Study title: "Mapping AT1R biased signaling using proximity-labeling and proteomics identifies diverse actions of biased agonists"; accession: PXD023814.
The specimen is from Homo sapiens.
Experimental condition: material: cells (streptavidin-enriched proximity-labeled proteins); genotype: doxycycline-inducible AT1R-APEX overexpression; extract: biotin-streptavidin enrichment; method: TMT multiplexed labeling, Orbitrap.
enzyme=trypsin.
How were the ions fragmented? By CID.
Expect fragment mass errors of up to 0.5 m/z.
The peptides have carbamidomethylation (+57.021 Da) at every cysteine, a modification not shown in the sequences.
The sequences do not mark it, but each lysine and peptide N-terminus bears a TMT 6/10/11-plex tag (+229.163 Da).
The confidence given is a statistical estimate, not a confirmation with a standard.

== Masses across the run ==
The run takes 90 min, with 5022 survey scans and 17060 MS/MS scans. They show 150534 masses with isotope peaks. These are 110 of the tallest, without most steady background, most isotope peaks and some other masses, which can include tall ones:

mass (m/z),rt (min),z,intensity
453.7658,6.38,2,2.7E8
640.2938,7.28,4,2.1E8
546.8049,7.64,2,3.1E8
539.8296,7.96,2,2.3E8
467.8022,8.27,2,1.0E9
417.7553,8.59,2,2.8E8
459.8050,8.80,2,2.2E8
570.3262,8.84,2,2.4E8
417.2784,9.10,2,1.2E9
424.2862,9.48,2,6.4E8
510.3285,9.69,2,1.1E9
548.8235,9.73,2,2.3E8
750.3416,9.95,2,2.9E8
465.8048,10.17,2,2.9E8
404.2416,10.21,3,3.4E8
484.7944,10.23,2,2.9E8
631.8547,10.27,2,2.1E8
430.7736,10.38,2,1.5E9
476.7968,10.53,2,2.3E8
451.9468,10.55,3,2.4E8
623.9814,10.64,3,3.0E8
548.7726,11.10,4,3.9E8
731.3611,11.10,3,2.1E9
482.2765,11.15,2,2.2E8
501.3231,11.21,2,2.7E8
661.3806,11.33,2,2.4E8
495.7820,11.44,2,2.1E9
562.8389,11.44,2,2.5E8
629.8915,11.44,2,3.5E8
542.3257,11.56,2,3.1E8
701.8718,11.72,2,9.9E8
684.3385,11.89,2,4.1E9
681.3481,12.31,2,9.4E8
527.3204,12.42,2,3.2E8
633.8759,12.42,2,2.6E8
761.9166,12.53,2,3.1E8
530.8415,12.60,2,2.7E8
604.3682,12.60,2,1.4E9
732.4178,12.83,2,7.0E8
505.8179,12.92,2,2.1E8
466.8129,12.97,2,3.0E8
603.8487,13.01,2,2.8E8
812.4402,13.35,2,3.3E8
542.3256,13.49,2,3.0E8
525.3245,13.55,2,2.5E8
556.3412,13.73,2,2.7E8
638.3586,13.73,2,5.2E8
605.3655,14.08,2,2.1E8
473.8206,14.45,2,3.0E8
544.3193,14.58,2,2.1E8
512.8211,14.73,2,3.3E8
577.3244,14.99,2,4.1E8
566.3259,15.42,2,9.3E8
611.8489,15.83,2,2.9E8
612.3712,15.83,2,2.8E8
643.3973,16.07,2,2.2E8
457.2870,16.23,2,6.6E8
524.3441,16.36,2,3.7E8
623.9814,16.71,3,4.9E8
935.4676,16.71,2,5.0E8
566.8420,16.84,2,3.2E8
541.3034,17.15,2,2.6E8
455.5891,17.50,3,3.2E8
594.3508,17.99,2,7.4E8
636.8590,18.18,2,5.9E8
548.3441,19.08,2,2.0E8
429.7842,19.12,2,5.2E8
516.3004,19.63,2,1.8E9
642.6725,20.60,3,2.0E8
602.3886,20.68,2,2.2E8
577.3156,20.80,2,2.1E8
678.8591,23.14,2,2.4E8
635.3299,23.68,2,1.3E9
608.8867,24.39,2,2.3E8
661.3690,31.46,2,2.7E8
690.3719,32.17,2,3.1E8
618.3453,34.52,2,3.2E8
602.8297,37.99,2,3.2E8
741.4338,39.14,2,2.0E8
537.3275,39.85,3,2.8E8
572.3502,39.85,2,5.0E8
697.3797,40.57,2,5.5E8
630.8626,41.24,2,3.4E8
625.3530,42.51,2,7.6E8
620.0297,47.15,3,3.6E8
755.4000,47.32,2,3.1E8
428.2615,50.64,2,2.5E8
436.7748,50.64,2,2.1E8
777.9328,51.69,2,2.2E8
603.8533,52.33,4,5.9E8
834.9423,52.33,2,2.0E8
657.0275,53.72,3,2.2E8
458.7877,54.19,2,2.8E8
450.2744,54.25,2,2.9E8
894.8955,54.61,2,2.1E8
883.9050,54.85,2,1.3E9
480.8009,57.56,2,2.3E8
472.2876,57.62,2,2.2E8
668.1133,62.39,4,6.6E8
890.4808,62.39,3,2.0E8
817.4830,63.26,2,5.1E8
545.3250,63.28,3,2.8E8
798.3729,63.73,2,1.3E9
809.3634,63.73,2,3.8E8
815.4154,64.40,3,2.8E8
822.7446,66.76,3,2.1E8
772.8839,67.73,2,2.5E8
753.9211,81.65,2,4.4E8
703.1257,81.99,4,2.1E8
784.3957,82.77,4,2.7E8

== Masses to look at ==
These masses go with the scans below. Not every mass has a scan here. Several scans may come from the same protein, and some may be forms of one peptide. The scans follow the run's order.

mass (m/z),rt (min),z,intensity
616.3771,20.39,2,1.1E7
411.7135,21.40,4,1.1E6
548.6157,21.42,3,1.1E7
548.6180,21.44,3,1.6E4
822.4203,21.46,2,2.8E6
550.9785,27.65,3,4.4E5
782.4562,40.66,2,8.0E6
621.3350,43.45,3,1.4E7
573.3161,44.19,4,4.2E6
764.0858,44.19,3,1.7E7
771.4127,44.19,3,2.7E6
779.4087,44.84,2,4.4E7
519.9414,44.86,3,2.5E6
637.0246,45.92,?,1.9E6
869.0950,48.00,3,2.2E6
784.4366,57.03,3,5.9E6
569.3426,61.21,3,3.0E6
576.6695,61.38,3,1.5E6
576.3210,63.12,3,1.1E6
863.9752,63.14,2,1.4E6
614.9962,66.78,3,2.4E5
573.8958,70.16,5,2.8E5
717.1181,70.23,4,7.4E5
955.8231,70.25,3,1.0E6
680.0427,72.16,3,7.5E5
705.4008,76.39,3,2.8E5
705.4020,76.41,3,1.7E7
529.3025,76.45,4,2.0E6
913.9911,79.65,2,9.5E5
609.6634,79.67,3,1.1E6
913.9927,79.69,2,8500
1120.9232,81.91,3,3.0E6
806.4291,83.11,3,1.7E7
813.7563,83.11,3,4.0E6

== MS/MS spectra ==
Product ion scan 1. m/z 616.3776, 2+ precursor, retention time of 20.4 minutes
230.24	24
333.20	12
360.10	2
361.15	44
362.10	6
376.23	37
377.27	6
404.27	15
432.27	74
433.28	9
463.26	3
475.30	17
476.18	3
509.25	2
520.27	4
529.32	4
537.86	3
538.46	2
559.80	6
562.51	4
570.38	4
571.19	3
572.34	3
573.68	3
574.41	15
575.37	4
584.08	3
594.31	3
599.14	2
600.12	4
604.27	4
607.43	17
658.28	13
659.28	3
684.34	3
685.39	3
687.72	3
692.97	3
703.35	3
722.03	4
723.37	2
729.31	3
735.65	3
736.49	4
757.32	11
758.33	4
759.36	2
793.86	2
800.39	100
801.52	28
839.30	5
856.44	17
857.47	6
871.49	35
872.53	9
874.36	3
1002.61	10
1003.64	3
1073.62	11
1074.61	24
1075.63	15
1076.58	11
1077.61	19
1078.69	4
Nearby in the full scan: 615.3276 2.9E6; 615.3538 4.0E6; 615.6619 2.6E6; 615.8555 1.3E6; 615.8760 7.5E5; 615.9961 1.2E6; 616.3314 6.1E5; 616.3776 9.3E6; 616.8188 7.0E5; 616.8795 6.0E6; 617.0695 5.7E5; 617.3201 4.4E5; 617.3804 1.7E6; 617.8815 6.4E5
Interpreted peaks:
m/z 376.23: y(1)
m/z 475.30: y(2)
m/z 574.41: y(3)
m/z 703.35: y(4)
m/z 800.39: y(5)
m/z 871.49: y(6)
m/z 361.15: b(1)
m/z 432.27: b(2)
m/z 529.32: b(3)
m/z 658.28: b(4)
m/z 757.32: b(5)
m/z 856.44: b(6)
m/z 333.20: a(1)
m/z 404.27: a(2)
m/z 607.43: precursor-H2O++
m/z 362.10: b(1) isotope
m/z 377.27: y(1) isotope
m/z 433.28: b(2) isotope
m/z 476.18: y(2) isotope
m/z 575.37: y(3) isotope
m/z 659.28: b(4) isotope
m/z 758.33: b(5) isotope
m/z 801.52: y(5) isotope
m/z 857.47: b(6) isotope
m/z 872.53: y(6) isotope
Proposed sequence: MAPEVVK (0.99)
Protein: Peripheral plasma membrane protein CASK (CASK, O14936) (or a close relative)

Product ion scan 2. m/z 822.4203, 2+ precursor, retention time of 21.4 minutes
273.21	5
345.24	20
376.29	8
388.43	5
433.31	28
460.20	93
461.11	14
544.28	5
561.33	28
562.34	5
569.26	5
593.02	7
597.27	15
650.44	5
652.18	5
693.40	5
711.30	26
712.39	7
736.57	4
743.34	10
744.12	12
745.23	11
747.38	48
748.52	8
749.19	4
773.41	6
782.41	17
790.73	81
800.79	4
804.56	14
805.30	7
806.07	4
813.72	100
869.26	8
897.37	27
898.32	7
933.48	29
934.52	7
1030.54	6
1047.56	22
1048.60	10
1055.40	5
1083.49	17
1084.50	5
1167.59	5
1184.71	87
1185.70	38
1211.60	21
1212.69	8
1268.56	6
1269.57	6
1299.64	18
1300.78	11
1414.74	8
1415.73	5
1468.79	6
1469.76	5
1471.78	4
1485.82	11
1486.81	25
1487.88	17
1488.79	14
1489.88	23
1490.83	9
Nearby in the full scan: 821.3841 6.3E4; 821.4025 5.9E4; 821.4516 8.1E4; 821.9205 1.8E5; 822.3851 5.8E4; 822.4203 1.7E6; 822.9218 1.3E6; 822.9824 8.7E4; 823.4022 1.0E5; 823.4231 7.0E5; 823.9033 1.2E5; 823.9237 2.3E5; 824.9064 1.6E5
Interpreted peaks:
m/z 376.29: y(1)
m/z 433.31: y(2)
m/z 561.33: y(3)
m/z 747.38: y(4)
m/z 933.48: y(5)
m/z 1047.56: y(6)
m/z 1184.71: y(7)
m/z 593.02: y(7)++
m/z 1299.64: y(8)
m/z 650.44: y(8)++
m/z 345.24: b(1)
m/z 460.20: b(2)
m/z 597.27: b(3)
m/z 711.30: b(4)
m/z 897.37: b(5)
m/z 1083.49: b(6)
m/z 1211.60: b(7)
m/z 1268.56: b(8)
m/z 544.28: y(3)-NH3
m/z 1030.54: y(6)-NH3
m/z 1167.59: y(7)-NH3
m/z 693.40: b(4)-H2O
m/z 569.26: a(3)
m/z 1055.40: a(6)
m/z 813.72: precursor-H2O++
m/z 461.11: b(2) isotope
m/z 562.34: y(3) isotope
m/z 712.39: b(4) isotope
m/z 748.52: y(4) isotope
m/z 898.32: b(5) isotope
m/z 934.52: y(5) isotope
m/z 1048.60: y(6) isotope
m/z 1084.50: b(6) isotope
m/z 1185.70: y(7) isotope
m/z 1212.69: b(7) isotope
m/z 1269.57: b(8) isotope
m/z 1300.78: y(8) isotope
Proposed sequence: DDHNWWQGK (0.99)
Protein: Peripheral plasma membrane protein CASK (CASK, O14936)

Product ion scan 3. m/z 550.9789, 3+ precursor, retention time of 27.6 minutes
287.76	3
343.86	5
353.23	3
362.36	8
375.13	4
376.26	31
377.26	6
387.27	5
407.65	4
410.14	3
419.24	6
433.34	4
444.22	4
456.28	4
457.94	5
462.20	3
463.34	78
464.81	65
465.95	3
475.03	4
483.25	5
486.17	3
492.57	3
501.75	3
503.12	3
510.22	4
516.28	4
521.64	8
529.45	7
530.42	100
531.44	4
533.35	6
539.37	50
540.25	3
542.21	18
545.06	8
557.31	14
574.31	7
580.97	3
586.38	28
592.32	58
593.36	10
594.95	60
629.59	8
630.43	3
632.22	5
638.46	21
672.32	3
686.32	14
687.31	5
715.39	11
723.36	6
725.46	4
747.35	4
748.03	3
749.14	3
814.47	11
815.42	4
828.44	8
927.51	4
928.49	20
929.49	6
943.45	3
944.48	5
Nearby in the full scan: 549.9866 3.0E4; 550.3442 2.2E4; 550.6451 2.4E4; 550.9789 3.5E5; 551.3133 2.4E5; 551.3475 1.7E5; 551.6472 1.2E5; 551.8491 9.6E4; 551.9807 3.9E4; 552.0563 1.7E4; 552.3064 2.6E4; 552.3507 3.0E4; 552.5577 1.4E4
Interpreted peaks:
m/z 376.26: y(1)
m/z 463.34: y(2)
m/z 592.32: y(3)
m/z 723.36: y(4)
m/z 362.36: y(4)++
m/z 419.24: y(5)++
m/z 483.25: y(6)++
m/z 444.22: b(2)
m/z 557.31: b(3)
m/z 686.32: b(4)
m/z 814.47: b(5)
m/z 928.49: b(6)
m/z 464.81: b(6)++
m/z 530.42: b(7)++
m/z 594.95: b(8)++
m/z 638.46: b(9)++
m/z 574.31: y(3)-H2O
m/z 539.37: b(3)-H2O
m/z 629.59: b(9)-H2O++
m/z 529.45: a(3)
m/z 377.26: y(1) isotope
m/z 540.25: b(3)-H2O isotope
m/z 593.36: y(3) isotope
m/z 687.31: b(4) isotope
m/z 815.42: b(5) isotope
m/z 929.49: b(6) isotope
Proposed sequence: TLLEQNMESK (0.90)
Protein: Girdin (CCDC88A, Q3V6T2)

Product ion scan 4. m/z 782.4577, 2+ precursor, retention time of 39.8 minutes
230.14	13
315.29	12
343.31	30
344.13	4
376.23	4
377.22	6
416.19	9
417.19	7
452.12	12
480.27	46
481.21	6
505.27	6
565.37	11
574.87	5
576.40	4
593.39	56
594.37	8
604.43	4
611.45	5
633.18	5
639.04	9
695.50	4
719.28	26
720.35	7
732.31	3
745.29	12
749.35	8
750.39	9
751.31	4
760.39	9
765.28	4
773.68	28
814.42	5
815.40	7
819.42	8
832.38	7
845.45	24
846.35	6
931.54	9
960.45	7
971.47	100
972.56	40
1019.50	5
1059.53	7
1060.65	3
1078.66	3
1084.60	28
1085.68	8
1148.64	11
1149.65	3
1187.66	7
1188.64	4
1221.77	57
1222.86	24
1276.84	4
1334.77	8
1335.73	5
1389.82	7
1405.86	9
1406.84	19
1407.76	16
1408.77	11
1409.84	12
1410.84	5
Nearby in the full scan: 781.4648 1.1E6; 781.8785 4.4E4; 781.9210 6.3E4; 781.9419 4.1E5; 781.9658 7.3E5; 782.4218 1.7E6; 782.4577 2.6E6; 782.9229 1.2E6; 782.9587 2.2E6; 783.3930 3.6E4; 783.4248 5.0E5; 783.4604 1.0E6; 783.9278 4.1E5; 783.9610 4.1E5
Interpreted peaks:
m/z 416.19: y(3)
m/z 745.29: y(6)
m/z 971.47: y(8)
m/z 1084.60: y(9)
m/z 1221.77: y(10)
m/z 611.45: y(10)++
m/z 343.31: b(1)
m/z 480.27: b(2)
m/z 593.39: b(3)
m/z 819.42: b(5)
m/z 1019.50: b(7)
m/z 1148.64: b(8)
m/z 574.87: b(8)++
m/z 1276.84: b(9)
m/z 639.04: b(9)++
m/z 1389.82: b(10)
m/z 576.40: b(3)-NH3
m/z 315.29: a(1)
m/z 565.37: a(3)
m/z 773.68: precursor-H2O++
m/z 481.21: b(2) isotope
m/z 594.37: b(3) isotope
m/z 972.56: y(8) isotope
m/z 1085.68: y(9) isotope
m/z 1149.65: b(8) isotope
m/z 1222.86: y(10) isotope
Proposed sequence: IHLPETVEQLR (0.99)
Protein: Peripheral plasma membrane protein CASK (CASK, O14936)

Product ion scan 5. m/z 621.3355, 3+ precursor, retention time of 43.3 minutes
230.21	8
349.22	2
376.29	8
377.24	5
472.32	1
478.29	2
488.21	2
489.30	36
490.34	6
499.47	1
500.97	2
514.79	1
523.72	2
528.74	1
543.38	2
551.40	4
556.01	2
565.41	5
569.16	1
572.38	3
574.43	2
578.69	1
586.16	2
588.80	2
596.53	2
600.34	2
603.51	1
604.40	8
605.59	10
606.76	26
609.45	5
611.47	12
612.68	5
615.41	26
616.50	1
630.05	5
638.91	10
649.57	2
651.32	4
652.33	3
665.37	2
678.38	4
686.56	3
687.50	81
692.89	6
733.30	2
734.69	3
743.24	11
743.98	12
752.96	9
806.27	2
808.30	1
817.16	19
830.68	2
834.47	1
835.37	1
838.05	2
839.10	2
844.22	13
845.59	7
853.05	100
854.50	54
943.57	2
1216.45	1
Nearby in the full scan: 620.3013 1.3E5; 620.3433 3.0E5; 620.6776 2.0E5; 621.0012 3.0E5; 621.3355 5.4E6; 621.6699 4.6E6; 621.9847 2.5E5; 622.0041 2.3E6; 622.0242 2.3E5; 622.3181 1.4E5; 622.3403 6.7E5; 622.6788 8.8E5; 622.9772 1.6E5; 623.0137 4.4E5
Interpreted peaks: no ion series assigned
Proposed sequence: unassigned

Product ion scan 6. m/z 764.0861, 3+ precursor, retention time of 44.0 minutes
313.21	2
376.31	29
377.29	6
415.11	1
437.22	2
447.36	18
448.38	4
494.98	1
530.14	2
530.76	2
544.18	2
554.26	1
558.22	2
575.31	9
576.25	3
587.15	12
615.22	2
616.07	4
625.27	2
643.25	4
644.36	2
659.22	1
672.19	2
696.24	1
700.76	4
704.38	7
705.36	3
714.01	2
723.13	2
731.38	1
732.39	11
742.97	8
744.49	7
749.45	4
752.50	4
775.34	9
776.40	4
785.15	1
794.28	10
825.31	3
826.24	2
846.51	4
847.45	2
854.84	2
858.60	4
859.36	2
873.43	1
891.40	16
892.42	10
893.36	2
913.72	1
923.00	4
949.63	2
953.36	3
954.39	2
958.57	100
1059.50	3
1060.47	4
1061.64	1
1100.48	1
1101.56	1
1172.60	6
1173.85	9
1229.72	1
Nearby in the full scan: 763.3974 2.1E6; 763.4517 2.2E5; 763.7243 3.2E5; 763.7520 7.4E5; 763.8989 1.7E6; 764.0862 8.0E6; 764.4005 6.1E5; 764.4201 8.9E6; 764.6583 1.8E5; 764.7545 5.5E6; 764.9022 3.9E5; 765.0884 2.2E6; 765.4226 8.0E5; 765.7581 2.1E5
Interpreted peaks:
m/z 376.31: y(1)
m/z 447.36: y(2)
m/z 575.31: y(3)
m/z 704.38: y(4)
m/z 775.34: y(5)
m/z 846.51: y(6)
m/z 643.25: b(4)
m/z 744.49: b(5)
m/z 891.40: b(6)
m/z 1059.50: b(8)
m/z 1172.60: b(9)
m/z 587.15: b(9)++
m/z 794.28: b(14)++
m/z 858.60: b(15)++
m/z 625.27: b(4)-H2O
m/z 714.01: b(12)-H2O++
m/z 749.45: b(13)-H2O++
m/z 377.29: y(1) isotope
m/z 448.38: y(2) isotope
m/z 576.25: y(3) isotope
m/z 705.36: y(4) isotope
m/z 776.40: y(5) isotope
m/z 847.45: y(6) isotope
m/z 892.42: b(6) isotope
Proposed sequence: EQGVTFPAIGSQAAEQAK (0.99)
Protein: Signal transducing adapter molecule 1 (STAM, Q92783)

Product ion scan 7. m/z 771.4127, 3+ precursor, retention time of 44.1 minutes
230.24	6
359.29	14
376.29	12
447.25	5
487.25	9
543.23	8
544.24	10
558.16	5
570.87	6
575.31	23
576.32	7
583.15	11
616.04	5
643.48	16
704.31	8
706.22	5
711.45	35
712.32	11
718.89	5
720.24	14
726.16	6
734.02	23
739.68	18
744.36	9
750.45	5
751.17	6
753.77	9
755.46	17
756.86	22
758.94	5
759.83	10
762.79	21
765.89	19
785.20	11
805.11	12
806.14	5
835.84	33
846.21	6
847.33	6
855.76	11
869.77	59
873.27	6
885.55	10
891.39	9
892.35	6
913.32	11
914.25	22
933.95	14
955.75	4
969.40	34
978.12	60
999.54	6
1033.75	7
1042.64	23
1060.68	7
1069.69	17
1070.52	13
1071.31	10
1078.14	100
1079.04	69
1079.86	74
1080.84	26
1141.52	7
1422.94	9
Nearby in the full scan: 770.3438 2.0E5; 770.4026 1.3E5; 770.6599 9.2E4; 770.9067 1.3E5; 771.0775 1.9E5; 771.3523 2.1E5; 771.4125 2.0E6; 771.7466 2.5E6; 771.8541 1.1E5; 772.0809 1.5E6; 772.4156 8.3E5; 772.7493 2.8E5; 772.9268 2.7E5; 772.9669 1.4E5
Interpreted peaks: no ion series assigned
Proposed sequence: not identified

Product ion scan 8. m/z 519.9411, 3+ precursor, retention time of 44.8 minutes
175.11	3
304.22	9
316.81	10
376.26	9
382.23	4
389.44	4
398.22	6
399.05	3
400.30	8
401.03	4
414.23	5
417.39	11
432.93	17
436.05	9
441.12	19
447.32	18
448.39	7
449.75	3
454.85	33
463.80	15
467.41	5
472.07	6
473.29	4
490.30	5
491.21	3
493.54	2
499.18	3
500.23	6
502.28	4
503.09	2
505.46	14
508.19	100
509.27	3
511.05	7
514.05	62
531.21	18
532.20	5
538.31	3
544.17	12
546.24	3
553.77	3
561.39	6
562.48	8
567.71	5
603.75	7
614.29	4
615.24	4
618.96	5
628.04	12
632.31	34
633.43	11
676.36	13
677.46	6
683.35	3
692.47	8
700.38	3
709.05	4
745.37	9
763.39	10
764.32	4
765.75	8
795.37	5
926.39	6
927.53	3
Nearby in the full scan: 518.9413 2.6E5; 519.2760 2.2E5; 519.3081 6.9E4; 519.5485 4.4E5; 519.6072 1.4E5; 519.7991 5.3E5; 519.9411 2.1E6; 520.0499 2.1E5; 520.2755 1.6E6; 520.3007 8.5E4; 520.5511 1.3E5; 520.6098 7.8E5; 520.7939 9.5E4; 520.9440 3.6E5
Interpreted peaks:
m/z 175.11: y(1)
m/z 304.22: y(2)
m/z 417.39: y(3)
m/z 531.21: y(4)
m/z 632.31: y(5)
m/z 316.81: y(5)++
m/z 795.37: y(6)
m/z 398.22: y(6)++
m/z 499.18: y(8)++
m/z 414.23: b(2)
m/z 561.39: b(3)
m/z 676.36: b(4)
m/z 763.39: b(5)
m/z 382.23: b(5)++
m/z 926.39: b(6)
m/z 463.80: b(6)++
m/z 628.04: b(9)++
m/z 692.47: b(10)++
m/z 614.29: y(5)-H2O
m/z 432.93: y(7)-H2O++
m/z 745.37: b(5)-H2O
m/z 454.85: b(6)-H2O++
m/z 505.46: b(7)-H2O++
m/z 532.20: y(4) isotope
m/z 633.43: y(5) isotope
m/z 677.46: b(4) isotope
m/z 764.32: b(5) isotope
m/z 927.53: b(6) isotope
Proposed sequence: ALFDSYTNLER (0.99)
Protein: Abl interactor 2 (ABI2, Q9NYB9)

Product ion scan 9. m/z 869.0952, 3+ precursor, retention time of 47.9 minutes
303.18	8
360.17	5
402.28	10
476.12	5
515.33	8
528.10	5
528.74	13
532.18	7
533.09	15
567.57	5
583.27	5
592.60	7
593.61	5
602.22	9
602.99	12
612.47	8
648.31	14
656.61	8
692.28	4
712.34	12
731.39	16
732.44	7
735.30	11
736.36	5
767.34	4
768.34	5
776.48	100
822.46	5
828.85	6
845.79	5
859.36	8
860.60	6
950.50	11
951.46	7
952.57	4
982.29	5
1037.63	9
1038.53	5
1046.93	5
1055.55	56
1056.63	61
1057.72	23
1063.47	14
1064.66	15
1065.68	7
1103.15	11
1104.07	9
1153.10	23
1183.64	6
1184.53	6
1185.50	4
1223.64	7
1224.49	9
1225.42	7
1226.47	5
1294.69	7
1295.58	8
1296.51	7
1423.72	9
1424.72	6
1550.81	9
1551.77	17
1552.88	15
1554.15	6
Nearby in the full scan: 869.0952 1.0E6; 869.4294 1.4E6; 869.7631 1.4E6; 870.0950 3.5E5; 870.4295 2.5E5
Interpreted peaks:
m/z 303.18: y(2)
m/z 402.28: y(3)
m/z 515.33: y(4)
m/z 731.39: y(6)
m/z 859.36: y(7)
m/z 1055.55: y(9)
m/z 528.74: y(9)++
m/z 1183.64: y(10)
m/z 592.60: y(10)++
m/z 656.61: y(11)++
m/z 735.30: b(5)
m/z 822.46: b(6)
m/z 950.50: b(7)
m/z 1063.47: b(8)
m/z 1223.64: b(9)
m/z 612.47: b(9)++
m/z 1550.81: b(12)
m/z 583.27: y(10)-H2O++
m/z 732.44: y(6) isotope
m/z 736.36: b(5) isotope
m/z 951.46: b(7) isotope
Proposed sequence: MGDMASQLCAQQPVQSELVQR (0.99)
Protein: SLIT-ROBO Rho GTPase-activating protein 2 (SRGAP2, O75044) (or a close relative)

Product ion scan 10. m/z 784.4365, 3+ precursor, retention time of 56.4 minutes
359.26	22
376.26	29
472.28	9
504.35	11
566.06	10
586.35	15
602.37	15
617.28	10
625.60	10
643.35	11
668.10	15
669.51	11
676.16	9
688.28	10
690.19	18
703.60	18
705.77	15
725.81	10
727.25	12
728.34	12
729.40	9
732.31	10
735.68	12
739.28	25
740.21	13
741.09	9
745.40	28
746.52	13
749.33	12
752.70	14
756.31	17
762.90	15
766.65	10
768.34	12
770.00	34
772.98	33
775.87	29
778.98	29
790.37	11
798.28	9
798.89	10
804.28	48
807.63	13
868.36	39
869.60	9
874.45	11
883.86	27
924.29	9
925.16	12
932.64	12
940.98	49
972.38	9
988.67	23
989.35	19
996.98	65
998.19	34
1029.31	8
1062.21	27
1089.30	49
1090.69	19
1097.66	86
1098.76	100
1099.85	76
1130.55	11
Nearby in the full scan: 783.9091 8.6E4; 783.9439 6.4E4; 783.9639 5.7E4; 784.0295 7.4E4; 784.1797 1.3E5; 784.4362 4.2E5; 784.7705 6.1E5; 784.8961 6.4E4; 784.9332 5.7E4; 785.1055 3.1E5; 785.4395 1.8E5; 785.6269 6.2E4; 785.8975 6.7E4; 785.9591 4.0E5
Interpreted peaks:
m/z 376.26: y(1)
m/z 504.35: y(2)
m/z 617.28: y(3)
m/z 745.40: y(4)
m/z 940.98: y(15)++
m/z 996.98: y(16)++
m/z 472.28: b(2)
m/z 586.35: b(3)
m/z 643.35: b(4)
m/z 756.31: b(5)
m/z 804.28: b(13)++
m/z 868.36: b(14)++
m/z 359.26: b(1) or y(1)-NH3
m/z 746.52: y(4) isotope
Proposed sequence: EINGISVANQTVEQLQK with a sodium ion in place of a proton (+21.982 Da) (unlocalised) (0.90)
Protein: Peripheral plasma membrane protein CASK (CASK, O14936)

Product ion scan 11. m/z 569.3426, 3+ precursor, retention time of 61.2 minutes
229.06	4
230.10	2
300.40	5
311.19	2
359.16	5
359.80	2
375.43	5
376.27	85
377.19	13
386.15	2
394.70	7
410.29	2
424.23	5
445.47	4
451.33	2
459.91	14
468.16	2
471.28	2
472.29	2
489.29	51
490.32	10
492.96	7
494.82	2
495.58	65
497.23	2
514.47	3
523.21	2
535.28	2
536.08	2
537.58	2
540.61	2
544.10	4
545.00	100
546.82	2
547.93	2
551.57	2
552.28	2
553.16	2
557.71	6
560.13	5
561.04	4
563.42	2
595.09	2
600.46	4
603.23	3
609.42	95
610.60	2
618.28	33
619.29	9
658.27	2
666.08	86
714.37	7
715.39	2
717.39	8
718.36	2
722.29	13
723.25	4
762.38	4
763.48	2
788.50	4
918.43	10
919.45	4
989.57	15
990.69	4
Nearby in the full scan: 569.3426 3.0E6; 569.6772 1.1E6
Interpreted peaks:
m/z 376.27: y(1)
m/z 489.29: y(2)
m/z 618.28: y(3)
m/z 717.39: y(4)
m/z 788.50: y(5)
m/z 394.70: y(5)++
m/z 492.96: y(7)++
m/z 722.29: b(4)
m/z 410.29: b(5)++
m/z 918.43: b(6)
m/z 459.91: b(6)++
m/z 989.57: b(7)
m/z 495.58: b(7)++
m/z 545.00: b(8)++
m/z 609.42: b(9)++
m/z 666.08: b(10)++
m/z 377.19: y(1) isotope
m/z 490.32: y(2) isotope
m/z 619.29: y(3) isotope
m/z 718.36: y(4) isotope
m/z 723.25: b(4) isotope
m/z 919.45: b(6) isotope
m/z 990.69: b(7) isotope
Proposed sequence: YSLEPVAVELK (0.99)
Protein: Phosphoglycerate kinase 1 (PGK1, P00558)

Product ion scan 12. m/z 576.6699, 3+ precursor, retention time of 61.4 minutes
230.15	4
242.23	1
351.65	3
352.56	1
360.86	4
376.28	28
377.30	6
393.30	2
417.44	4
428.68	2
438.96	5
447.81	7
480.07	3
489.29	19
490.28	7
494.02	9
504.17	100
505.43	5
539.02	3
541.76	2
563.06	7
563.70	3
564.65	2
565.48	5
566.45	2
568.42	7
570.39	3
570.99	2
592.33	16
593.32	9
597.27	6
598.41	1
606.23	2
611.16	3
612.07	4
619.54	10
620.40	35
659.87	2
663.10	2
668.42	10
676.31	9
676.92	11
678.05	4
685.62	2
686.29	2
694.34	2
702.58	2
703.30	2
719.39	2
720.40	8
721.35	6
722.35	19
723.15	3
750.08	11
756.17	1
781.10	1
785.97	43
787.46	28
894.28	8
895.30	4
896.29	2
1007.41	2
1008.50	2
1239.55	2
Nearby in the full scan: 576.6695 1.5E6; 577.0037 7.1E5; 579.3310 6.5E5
Compared with scan 11, the neutral mass is about 21.98 Da heavier. Shared peaks include scan 11's b(4), y(1) and y(2). Moved by the same mass, divided by the ion's charge: scan 11's b(9)++ to 620.40, b(10)++ to 676.92, y(7)++ to 504.17.
Interpreted peaks:
m/z 376.28: y(1)
m/z 489.29: y(2)
m/z 504.17: y(7)++
m/z 568.42: y(8)++
m/z 668.42: y(10)++
m/z 393.30: b(1)
m/z 480.07: b(2)
m/z 722.35: b(4)
m/z 1239.55: b(9)
m/z 620.40: b(9)++
m/z 676.92: b(10)++
m/z 377.30: y(1) isotope
m/z 490.28: y(2) isotope
Proposed sequence: YSLEPVAVELK with a sodium ion in place of a proton (+21.982 Da); the site is not settled (0.90)
Protein: Phosphoglycerate kinase 1 (PGK1, P00558)

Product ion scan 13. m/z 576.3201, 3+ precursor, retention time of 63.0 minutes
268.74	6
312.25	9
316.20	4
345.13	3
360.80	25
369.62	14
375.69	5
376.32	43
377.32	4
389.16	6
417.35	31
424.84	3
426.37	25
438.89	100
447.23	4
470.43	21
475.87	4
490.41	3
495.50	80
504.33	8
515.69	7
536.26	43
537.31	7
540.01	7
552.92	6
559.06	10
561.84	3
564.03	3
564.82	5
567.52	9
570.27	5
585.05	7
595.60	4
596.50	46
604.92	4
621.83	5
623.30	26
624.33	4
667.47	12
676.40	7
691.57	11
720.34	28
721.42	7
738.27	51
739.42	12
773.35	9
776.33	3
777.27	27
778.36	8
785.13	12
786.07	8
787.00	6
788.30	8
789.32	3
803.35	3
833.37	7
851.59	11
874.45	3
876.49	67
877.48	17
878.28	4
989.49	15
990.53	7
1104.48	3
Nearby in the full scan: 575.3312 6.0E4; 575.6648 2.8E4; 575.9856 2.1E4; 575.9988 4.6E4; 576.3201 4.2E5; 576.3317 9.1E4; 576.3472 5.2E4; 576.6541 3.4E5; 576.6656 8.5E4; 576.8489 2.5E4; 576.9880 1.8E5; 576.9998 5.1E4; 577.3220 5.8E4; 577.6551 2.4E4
Interpreted peaks:
m/z 376.32: y(1)
m/z 536.26: y(2)
m/z 268.74: y(2)++
m/z 623.30: y(3)
m/z 312.25: y(3)++
m/z 738.27: y(4)
m/z 369.62: y(4)++
m/z 851.59: y(5)
m/z 426.37: y(5)++
m/z 475.87: y(6)++
m/z 504.33: y(7)++
m/z 720.34: b(4)
m/z 777.27: b(5)
m/z 389.16: b(5)++
m/z 876.49: b(6)
m/z 438.89: b(6)++
m/z 989.49: b(7)
m/z 495.50: b(7)++
m/z 1104.48: b(8)
m/z 596.50: b(9)++
m/z 676.40: b(10)++
m/z 417.35: y(5)-H2O++
m/z 667.47: b(10)-H2O++
m/z 360.80: b(4)++ or y(4)-H2O++
m/z 377.32: y(1) isotope
m/z 537.31: y(2) isotope
m/z 624.33: y(3) isotope
m/z 721.42: b(4) isotope
m/z 739.42: y(4) isotope
m/z 778.36: b(5) isotope
m/z 877.48: b(6) isotope
m/z 990.53: b(7) isotope
Proposed sequence: YDVLGVIDSCK (0.99)
Protein: Membrane-associated guanylate kinase, WW and PDZ domain-containing protein 1 (MAGI1, Q96QZ7)

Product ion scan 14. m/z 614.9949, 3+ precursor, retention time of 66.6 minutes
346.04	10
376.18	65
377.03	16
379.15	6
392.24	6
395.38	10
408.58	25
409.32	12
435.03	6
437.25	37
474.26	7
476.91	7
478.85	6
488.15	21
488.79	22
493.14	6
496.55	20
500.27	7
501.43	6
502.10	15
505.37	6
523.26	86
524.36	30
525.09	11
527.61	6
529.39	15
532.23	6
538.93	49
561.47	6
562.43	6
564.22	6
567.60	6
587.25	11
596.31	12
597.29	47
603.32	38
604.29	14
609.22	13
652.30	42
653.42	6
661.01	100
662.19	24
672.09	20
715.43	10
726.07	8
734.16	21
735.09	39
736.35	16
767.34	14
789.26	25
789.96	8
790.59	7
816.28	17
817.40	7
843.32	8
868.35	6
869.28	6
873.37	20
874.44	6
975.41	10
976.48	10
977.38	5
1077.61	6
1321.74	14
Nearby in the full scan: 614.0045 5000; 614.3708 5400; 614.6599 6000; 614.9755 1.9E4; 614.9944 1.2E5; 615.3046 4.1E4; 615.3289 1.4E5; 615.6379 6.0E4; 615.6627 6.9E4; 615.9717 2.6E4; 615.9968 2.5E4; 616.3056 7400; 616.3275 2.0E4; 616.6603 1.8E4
Interpreted peaks:
m/z 376.18: y(1)
m/z 523.26: y(2)
m/z 652.30: y(3)
m/z 767.34: y(4)
m/z 868.35: y(5)
m/z 527.61: y(6)++
m/z 715.43: y(9)++
m/z 789.26: b(5)
m/z 395.38: b(5)++
m/z 975.41: b(6)
m/z 488.15: b(6)++
m/z 538.93: b(7)++
m/z 596.31: b(8)++
m/z 661.01: b(9)++
m/z 734.16: b(10)++
m/z 587.25: b(8)-H2O++
m/z 609.22: precursor-H2O+++
m/z 377.03: y(1) isotope
m/z 524.36: y(2) isotope
m/z 653.42: y(3) isotope
Proposed sequence: ALM(ox)VEWTDEFK (0.99)
Protein: Signal transducing adapter molecule 1 (STAM, Q92783)

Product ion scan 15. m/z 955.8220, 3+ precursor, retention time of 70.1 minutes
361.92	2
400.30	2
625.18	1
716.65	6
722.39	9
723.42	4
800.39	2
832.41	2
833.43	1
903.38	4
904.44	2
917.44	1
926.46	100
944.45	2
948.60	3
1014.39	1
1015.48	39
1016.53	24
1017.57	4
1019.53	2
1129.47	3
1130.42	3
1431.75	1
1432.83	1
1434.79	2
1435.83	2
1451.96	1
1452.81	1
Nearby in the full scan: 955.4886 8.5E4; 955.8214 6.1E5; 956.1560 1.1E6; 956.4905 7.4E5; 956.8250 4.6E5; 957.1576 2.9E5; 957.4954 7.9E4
Interpreted peaks:
m/z 722.39: y(6)
m/z 361.92: y(6)++
m/z 948.60: y(8)
m/z 1019.53: y(9)
m/z 1431.75: y(12)
m/z 716.65: y(12)++
m/z 944.45: b(7)
m/z 1015.48: b(8)
m/z 1434.79: b(13)
m/z 1130.42: y(10)-H2O
m/z 926.46: y(17)++ or b(7)-H2O
m/z 723.42: y(6) isotope
m/z 1016.53: b(8) isotope
m/z 1432.83: y(12) isotope
Proposed sequence: GLTWDAAAPPGPAPWEAPEPPQPQR (0.90)
Protein: MARVEL domain-containing protein 3 (MARVELD3, Q96A59)

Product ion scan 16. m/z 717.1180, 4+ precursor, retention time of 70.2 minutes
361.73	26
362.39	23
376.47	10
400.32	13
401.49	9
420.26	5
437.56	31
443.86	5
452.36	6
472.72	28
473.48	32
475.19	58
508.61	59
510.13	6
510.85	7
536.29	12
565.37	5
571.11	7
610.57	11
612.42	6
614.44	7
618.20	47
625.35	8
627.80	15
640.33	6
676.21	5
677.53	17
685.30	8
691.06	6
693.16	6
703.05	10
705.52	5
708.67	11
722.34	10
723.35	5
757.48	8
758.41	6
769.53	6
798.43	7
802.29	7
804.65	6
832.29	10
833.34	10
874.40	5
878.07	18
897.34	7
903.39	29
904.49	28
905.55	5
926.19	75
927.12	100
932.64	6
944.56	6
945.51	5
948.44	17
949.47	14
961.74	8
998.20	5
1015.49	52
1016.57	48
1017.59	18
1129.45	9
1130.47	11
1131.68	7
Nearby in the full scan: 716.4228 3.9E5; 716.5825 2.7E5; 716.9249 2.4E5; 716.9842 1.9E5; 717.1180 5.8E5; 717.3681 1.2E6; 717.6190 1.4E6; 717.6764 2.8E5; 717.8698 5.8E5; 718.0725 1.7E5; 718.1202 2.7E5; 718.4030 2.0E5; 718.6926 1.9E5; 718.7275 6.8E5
Same neutral mass as scan 15, at another charge and at about the same time. Shared peaks include that scan's b(7), b(8), y(6), y(6)++ and y(8).
Interpreted peaks:
m/z 625.35: y(5)
m/z 722.34: y(6)
m/z 361.73: y(6)++
m/z 948.44: y(8)
m/z 475.19: y(8)++
m/z 926.19: y(17)++
m/z 961.74: y(18)++
m/z 802.29: b(5)
m/z 944.56: b(7)
m/z 1015.49: b(8)
m/z 833.34: y(7)-H2O
m/z 1130.47: y(10)-H2O
m/z 473.48: a(3)
m/z 400.32: y(3) or b(2)
m/z 723.35: y(6) isotope
Proposed sequence: GLTWDAAAPPGPAPWEAPEPPQPQR (0.90)
Protein: MARVEL domain-containing protein 3 (MARVELD3, Q96A59)

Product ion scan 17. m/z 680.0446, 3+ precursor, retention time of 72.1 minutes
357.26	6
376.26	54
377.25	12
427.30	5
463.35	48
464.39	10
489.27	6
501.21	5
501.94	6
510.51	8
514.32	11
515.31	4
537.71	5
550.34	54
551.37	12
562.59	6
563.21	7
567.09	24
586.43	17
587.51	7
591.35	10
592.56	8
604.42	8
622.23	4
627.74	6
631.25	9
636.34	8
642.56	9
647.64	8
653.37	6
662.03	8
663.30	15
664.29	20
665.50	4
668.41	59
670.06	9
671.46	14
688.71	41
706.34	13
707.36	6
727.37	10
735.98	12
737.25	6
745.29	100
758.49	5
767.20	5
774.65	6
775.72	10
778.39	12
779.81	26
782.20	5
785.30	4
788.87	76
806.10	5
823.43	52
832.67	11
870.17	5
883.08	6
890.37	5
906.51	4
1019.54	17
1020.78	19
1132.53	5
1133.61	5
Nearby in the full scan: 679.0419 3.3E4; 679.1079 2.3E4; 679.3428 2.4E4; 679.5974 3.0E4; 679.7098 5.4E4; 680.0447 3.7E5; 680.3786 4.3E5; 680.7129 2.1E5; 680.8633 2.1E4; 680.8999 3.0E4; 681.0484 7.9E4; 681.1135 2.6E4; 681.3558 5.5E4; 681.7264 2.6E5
Interpreted peaks:
m/z 376.26: y(1)
m/z 463.35: y(2)
m/z 550.34: y(3)
m/z 663.30: y(4)
m/z 778.39: y(5)
m/z 906.51: y(6)
m/z 591.35: b(3)
m/z 706.34: b(4)
m/z 890.37: b(6)
m/z 1132.53: b(8)
m/z 567.09: b(8)++
m/z 631.25: b(9)++
m/z 688.71: b(10)++
m/z 745.29: b(11)++
m/z 788.87: b(12)++
m/z 735.98: b(11)-H2O++
m/z 1019.54: y(7) or b(7)
m/z 377.25: y(1) isotope
m/z 464.39: y(2) isotope
m/z 551.37: y(3) isotope
m/z 707.36: b(4) isotope
Proposed sequence: TIFDPSELQDLSSK (0.99)
Protein: Organic cation/carnitine transporter 2 (SLC22A5, O76082)

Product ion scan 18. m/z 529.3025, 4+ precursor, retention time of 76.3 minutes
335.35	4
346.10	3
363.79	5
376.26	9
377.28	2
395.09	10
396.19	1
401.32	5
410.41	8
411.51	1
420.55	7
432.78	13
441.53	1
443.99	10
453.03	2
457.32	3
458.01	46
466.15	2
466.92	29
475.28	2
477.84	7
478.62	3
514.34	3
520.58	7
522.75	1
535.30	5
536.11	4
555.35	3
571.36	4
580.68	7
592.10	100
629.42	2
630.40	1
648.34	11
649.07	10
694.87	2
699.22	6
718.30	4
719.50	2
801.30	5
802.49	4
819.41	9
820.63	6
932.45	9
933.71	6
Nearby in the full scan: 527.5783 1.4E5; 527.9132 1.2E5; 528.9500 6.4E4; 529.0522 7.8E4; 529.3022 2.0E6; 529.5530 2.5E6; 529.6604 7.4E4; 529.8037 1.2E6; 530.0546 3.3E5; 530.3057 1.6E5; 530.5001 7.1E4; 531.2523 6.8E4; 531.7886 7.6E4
Interpreted peaks:
m/z 376.26: y(1)
m/z 475.28: y(2)
m/z 477.84: y(7)++
m/z 535.30: y(8)++
m/z 592.10: y(9)++
m/z 395.09: y(9)+++
m/z 648.34: y(10)++
m/z 432.78: y(10)+++
m/z 555.35: b(3)
m/z 718.30: b(4)
m/z 819.41: b(5)
m/z 410.41: b(5)++
m/z 932.45: b(6)
m/z 694.87: b(10)++
m/z 457.32: y(2)-H2O
m/z 801.30: b(5)-H2O
m/z 377.28: y(1) isotope
m/z 719.50: b(4) isotope
Proposed sequence: PIDYTILDDIGHGVK (0.99)
Protein: Abl interactor 2 (ABI2, Q9NYB9)

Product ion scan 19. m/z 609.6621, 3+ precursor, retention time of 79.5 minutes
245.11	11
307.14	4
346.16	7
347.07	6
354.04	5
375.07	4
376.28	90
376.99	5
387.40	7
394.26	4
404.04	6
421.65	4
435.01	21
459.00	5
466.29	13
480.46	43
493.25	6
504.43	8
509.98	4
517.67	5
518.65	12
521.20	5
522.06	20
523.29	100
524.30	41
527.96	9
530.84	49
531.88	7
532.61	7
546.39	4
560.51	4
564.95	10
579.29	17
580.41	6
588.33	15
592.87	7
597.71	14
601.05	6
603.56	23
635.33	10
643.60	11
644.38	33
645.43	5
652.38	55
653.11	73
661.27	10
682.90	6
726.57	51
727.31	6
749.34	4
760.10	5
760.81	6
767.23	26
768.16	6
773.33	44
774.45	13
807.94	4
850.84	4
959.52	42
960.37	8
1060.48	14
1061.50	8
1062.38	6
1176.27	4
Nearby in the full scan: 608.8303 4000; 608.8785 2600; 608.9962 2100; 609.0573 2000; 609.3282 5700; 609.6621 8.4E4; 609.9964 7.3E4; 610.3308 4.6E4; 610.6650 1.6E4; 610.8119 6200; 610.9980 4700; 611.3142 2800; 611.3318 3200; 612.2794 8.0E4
Compared with scan 14, this peptide measures about 16.00 Da lighter. Recurring here: that scan's y(1), y(2), y(3) and y(6)++. Moved by the same mass, divided by the ion's charge: that scan's b(5) to 773.33, b(5)++ to 387.40, b(6) to 959.52, b(6)++ to 480.46, b(7)++ to 530.84.
Interpreted peaks:
m/z 376.28: y(1)
m/z 523.29: y(2)
m/z 652.38: y(3)
m/z 435.01: y(5)++
m/z 527.96: y(6)++
m/z 644.38: b(4)
m/z 773.33: b(5)
m/z 387.40: b(5)++
m/z 959.52: b(6)
m/z 480.46: b(6)++
m/z 1060.48: b(7)
m/z 530.84: b(7)++
m/z 588.33: b(8)++
m/z 653.11: b(9)++
m/z 726.57: b(10)++
m/z 635.33: y(3)-NH3
m/z 749.34: y(4)-H2O
m/z 518.65: y(6)-H2O++
m/z 579.29: b(8)-H2O++
m/z 603.56: precursor-H2O+++
m/z 524.30: y(2) isotope
m/z 645.43: b(4) isotope
m/z 774.45: b(5) isotope
m/z 960.37: b(6) isotope
m/z 1061.50: b(7) isotope
Proposed sequence: ALMVEWTDEFK (0.99)
Protein: Signal transducing adapter molecule 1 (STAM, Q92783)

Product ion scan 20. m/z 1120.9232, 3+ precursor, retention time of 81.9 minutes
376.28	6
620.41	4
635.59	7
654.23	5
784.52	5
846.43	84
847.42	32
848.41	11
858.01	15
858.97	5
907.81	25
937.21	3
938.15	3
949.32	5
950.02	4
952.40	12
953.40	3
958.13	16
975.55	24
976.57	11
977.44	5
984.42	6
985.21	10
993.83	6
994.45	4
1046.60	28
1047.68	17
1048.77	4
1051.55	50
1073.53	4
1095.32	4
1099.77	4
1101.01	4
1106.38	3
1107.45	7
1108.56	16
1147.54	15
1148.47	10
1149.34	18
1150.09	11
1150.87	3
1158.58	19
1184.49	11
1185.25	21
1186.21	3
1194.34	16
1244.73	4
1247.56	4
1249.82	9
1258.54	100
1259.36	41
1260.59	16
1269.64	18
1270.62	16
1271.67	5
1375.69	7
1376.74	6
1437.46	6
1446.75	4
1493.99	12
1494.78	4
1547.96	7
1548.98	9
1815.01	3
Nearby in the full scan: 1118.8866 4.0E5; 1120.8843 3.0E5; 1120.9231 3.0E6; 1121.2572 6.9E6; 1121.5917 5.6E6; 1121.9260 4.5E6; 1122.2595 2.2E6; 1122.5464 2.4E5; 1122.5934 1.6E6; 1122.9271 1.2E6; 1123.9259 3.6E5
Interpreted peaks:
m/z 376.28: y(1)
m/z 620.41: y(3)
m/z 846.43: y(5)
m/z 975.55: y(6)
m/z 1147.54: y(8)
m/z 1375.69: y(10)
m/z 1446.75: y(11)
m/z 1547.96: y(12)
m/z 654.23: b(4)
m/z 952.40: b(7)
m/z 1269.64: b(10)
m/z 635.59: b(10)++
m/z 784.52: b(13)++
m/z 858.01: b(14)++
m/z 907.81: b(15)++
m/z 958.13: b(16)++
m/z 1107.45: b(19)++
m/z 1158.58: b(20)++
m/z 1258.54: b(22)++
m/z 984.42: b(17)-H2O++
m/z 1184.49: b(21)-H2O++
m/z 1046.60: y(7) or y(17)++
m/z 847.42: y(5) isotope
m/z 953.40: b(7) isotope
m/z 976.57: y(6) isotope
m/z 1148.47: y(8) isotope
m/z 1270.62: b(10) isotope
m/z 1376.74: y(10) isotope
Proposed sequence: GETHQGIGLFPSNFVTADLTAEPEMIK (0.99)
Protein: Signal transducing adapter molecule 1 (STAM, Q92783)

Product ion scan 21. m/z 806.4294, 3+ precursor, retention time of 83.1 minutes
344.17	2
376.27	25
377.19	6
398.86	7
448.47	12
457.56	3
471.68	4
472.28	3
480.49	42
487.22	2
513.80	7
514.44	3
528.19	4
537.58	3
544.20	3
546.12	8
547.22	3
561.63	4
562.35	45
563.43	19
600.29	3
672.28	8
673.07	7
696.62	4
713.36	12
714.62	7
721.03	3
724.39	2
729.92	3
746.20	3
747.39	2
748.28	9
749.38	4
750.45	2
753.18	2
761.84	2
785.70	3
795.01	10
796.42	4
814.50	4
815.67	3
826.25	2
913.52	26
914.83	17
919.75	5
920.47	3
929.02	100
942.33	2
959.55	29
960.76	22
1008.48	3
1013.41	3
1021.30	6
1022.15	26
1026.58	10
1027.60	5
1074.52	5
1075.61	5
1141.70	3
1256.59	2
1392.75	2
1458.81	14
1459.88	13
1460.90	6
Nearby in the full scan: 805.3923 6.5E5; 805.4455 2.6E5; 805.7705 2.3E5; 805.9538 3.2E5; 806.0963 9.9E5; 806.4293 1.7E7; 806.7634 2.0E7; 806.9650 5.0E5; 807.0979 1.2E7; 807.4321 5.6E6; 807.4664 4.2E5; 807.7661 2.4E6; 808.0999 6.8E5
Interpreted peaks:
m/z 376.27: y(1)
m/z 562.35: y(2)
m/z 748.28: y(3)
m/z 959.55: y(5)
m/z 480.49: y(5)++
m/z 1074.52: y(6)
m/z 487.22: b(3)
m/z 600.29: b(4)
m/z 713.36: b(5)
m/z 814.50: b(6)
m/z 913.52: b(7)
m/z 1026.58: b(8)
m/z 513.80: b(8)++
m/z 1141.70: b(9)
m/z 1256.59: b(10)
m/z 1458.81: b(12)
m/z 729.92: b(12)++
m/z 796.42: b(6)-H2O
m/z 377.19: y(1) isotope
m/z 563.43: y(2) isotope
m/z 749.38: y(3) isotope
m/z 1027.60: b(8) isotope
m/z 1459.88: b(12) isotope
Proposed sequence: AGEIITVLDDSDPNWWK (0.99)
Protein: Signal transducing adapter molecule 1 (STAM, Q92783)

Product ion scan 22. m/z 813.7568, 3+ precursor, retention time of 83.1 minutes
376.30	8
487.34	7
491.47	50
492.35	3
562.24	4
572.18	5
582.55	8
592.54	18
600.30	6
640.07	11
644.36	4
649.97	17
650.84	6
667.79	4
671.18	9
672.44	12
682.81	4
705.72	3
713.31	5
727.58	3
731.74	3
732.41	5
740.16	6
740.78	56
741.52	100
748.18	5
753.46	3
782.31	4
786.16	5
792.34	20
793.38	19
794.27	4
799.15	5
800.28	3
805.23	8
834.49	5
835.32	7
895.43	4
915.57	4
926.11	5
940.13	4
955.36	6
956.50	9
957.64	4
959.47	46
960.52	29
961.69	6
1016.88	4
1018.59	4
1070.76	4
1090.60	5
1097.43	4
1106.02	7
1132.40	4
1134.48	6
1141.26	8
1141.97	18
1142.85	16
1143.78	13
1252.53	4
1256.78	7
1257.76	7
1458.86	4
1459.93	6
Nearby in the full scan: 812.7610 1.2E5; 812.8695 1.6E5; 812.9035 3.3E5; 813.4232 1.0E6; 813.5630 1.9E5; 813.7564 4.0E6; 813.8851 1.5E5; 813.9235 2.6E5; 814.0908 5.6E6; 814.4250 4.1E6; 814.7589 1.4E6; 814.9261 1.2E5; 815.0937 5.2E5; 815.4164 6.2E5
Relative to scan 21, the neutral mass is about 21.98 Da heavier. The peaks in common include that scan's b(3), b(4), b(10), y(1) and y(5). Shifted by that mass, divided by the ion's charge: that scan's b(12)++ to 740.78.
Interpreted peaks:
m/z 376.30: y(1)
m/z 959.47: y(5)
m/z 592.54: y(7)++
m/z 649.97: y(8)++
m/z 487.34: b(3)
m/z 600.30: b(4)
m/z 1256.78: b(10)
m/z 672.44: b(11)++
m/z 740.78: b(12)++
m/z 805.23: y(11)-NH3++
m/z 960.52: y(5) isotope
m/z 1257.76: b(10) isotope
Proposed sequence: AGEIITVLDDSDPNWWK with a sodium ion in place of a proton (+21.982 Da); the site is not settled (0.90)
Protein: Signal transducing adapter molecule 1 (STAM, Q92783)

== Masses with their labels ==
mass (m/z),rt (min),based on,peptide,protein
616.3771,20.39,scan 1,MAPEVVK,CASK (or a close relative)
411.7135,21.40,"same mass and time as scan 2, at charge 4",DDHNWWQGK,CASK
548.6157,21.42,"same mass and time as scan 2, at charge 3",DDHNWWQGK,CASK
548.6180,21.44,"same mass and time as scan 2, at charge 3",DDHNWWQGK,CASK
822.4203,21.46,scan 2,DDHNWWQGK,CASK
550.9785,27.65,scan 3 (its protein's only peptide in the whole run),TLLEQNMESK,CCDC88A (rests on one peptide)
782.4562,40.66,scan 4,IHLPETVEQLR,CASK
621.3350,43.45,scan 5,no label,-
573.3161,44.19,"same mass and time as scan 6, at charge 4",EQGVTFPAIGSQAAEQAK,STAM
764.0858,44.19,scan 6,EQGVTFPAIGSQAAEQAK,STAM
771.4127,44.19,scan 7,no label,-
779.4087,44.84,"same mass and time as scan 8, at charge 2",ALFDSYTNLER,ABI2
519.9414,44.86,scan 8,ALFDSYTNLER,ABI2
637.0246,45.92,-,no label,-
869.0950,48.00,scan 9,MGDMASQLCAQQPVQSELVQR,SRGAP2 (or a close relative)
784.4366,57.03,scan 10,"EINGISVANQTVEQLQK, carrying a sodium ion in place of a proton (+21.982 Da) at an undetermined site",CASK
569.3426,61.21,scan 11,YSLEPVAVELK,PGK1
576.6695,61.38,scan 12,"YSLEPVAVELK plus a sodium ion in place of a proton (+21.982 Da), site not determined",PGK1
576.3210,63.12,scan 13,YDVLGVIDSCK,MAGI1
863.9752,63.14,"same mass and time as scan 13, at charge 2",YDVLGVIDSCK,MAGI1
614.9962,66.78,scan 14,ALM(ox)VEWTDEFK,STAM
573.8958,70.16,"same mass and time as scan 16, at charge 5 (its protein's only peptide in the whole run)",GLTWDAAAPPGPAPWEAPEPPQPQR,MARVELD3 (rests on one peptide)
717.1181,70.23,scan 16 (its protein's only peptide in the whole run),GLTWDAAAPPGPAPWEAPEPPQPQR,MARVELD3 (rests on one peptide)
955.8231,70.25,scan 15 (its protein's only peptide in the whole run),GLTWDAAAPPGPAPWEAPEPPQPQR,MARVELD3 (rests on one peptide)
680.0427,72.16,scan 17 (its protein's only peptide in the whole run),TIFDPSELQDLSSK,SLC22A5 (rests on one peptide)
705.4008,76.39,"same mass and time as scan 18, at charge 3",PIDYTILDDIGHGVK,ABI2
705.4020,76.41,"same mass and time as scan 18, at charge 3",PIDYTILDDIGHGVK,ABI2
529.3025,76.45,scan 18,PIDYTILDDIGHGVK,ABI2
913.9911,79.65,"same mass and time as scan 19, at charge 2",ALMVEWTDEFK,STAM
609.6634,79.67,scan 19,ALMVEWTDEFK,STAM
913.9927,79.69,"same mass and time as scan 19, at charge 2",ALMVEWTDEFK,STAM
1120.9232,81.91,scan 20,GETHQGIGLFPSNFVTADLTAEPEMIK,STAM
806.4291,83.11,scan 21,AGEIITVLDDSDPNWWK,STAM
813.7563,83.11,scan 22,"AGEIITVLDDSDPNWWK, carrying a sodium ion in place of a proton (+21.982 Da) at an undetermined site",STAM

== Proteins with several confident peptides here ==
- Scans 1, 2, 4 and 10: 4 peptides of Peripheral plasma membrane protein CASK (CASK, O14936). These scans cover residues 186-192, 286-296, 538-554 and 652-660 of its 926 residues. 1 of the peptides could also come from a close relative.
- Scans 6, 14, 19, 20, 21 and 22: 4 peptides of Signal transducing adapter molecule 1 (STAM, Q92783). These scans cover residues 110-120, 137-154 and 233-276 of its 540 residues.
- Scans 8 and 18: 2 peptides of Abl interactor 2 (ABI2, Q9NYB9). These scans cover residues 18-28 and 140-154 of its 513 residues.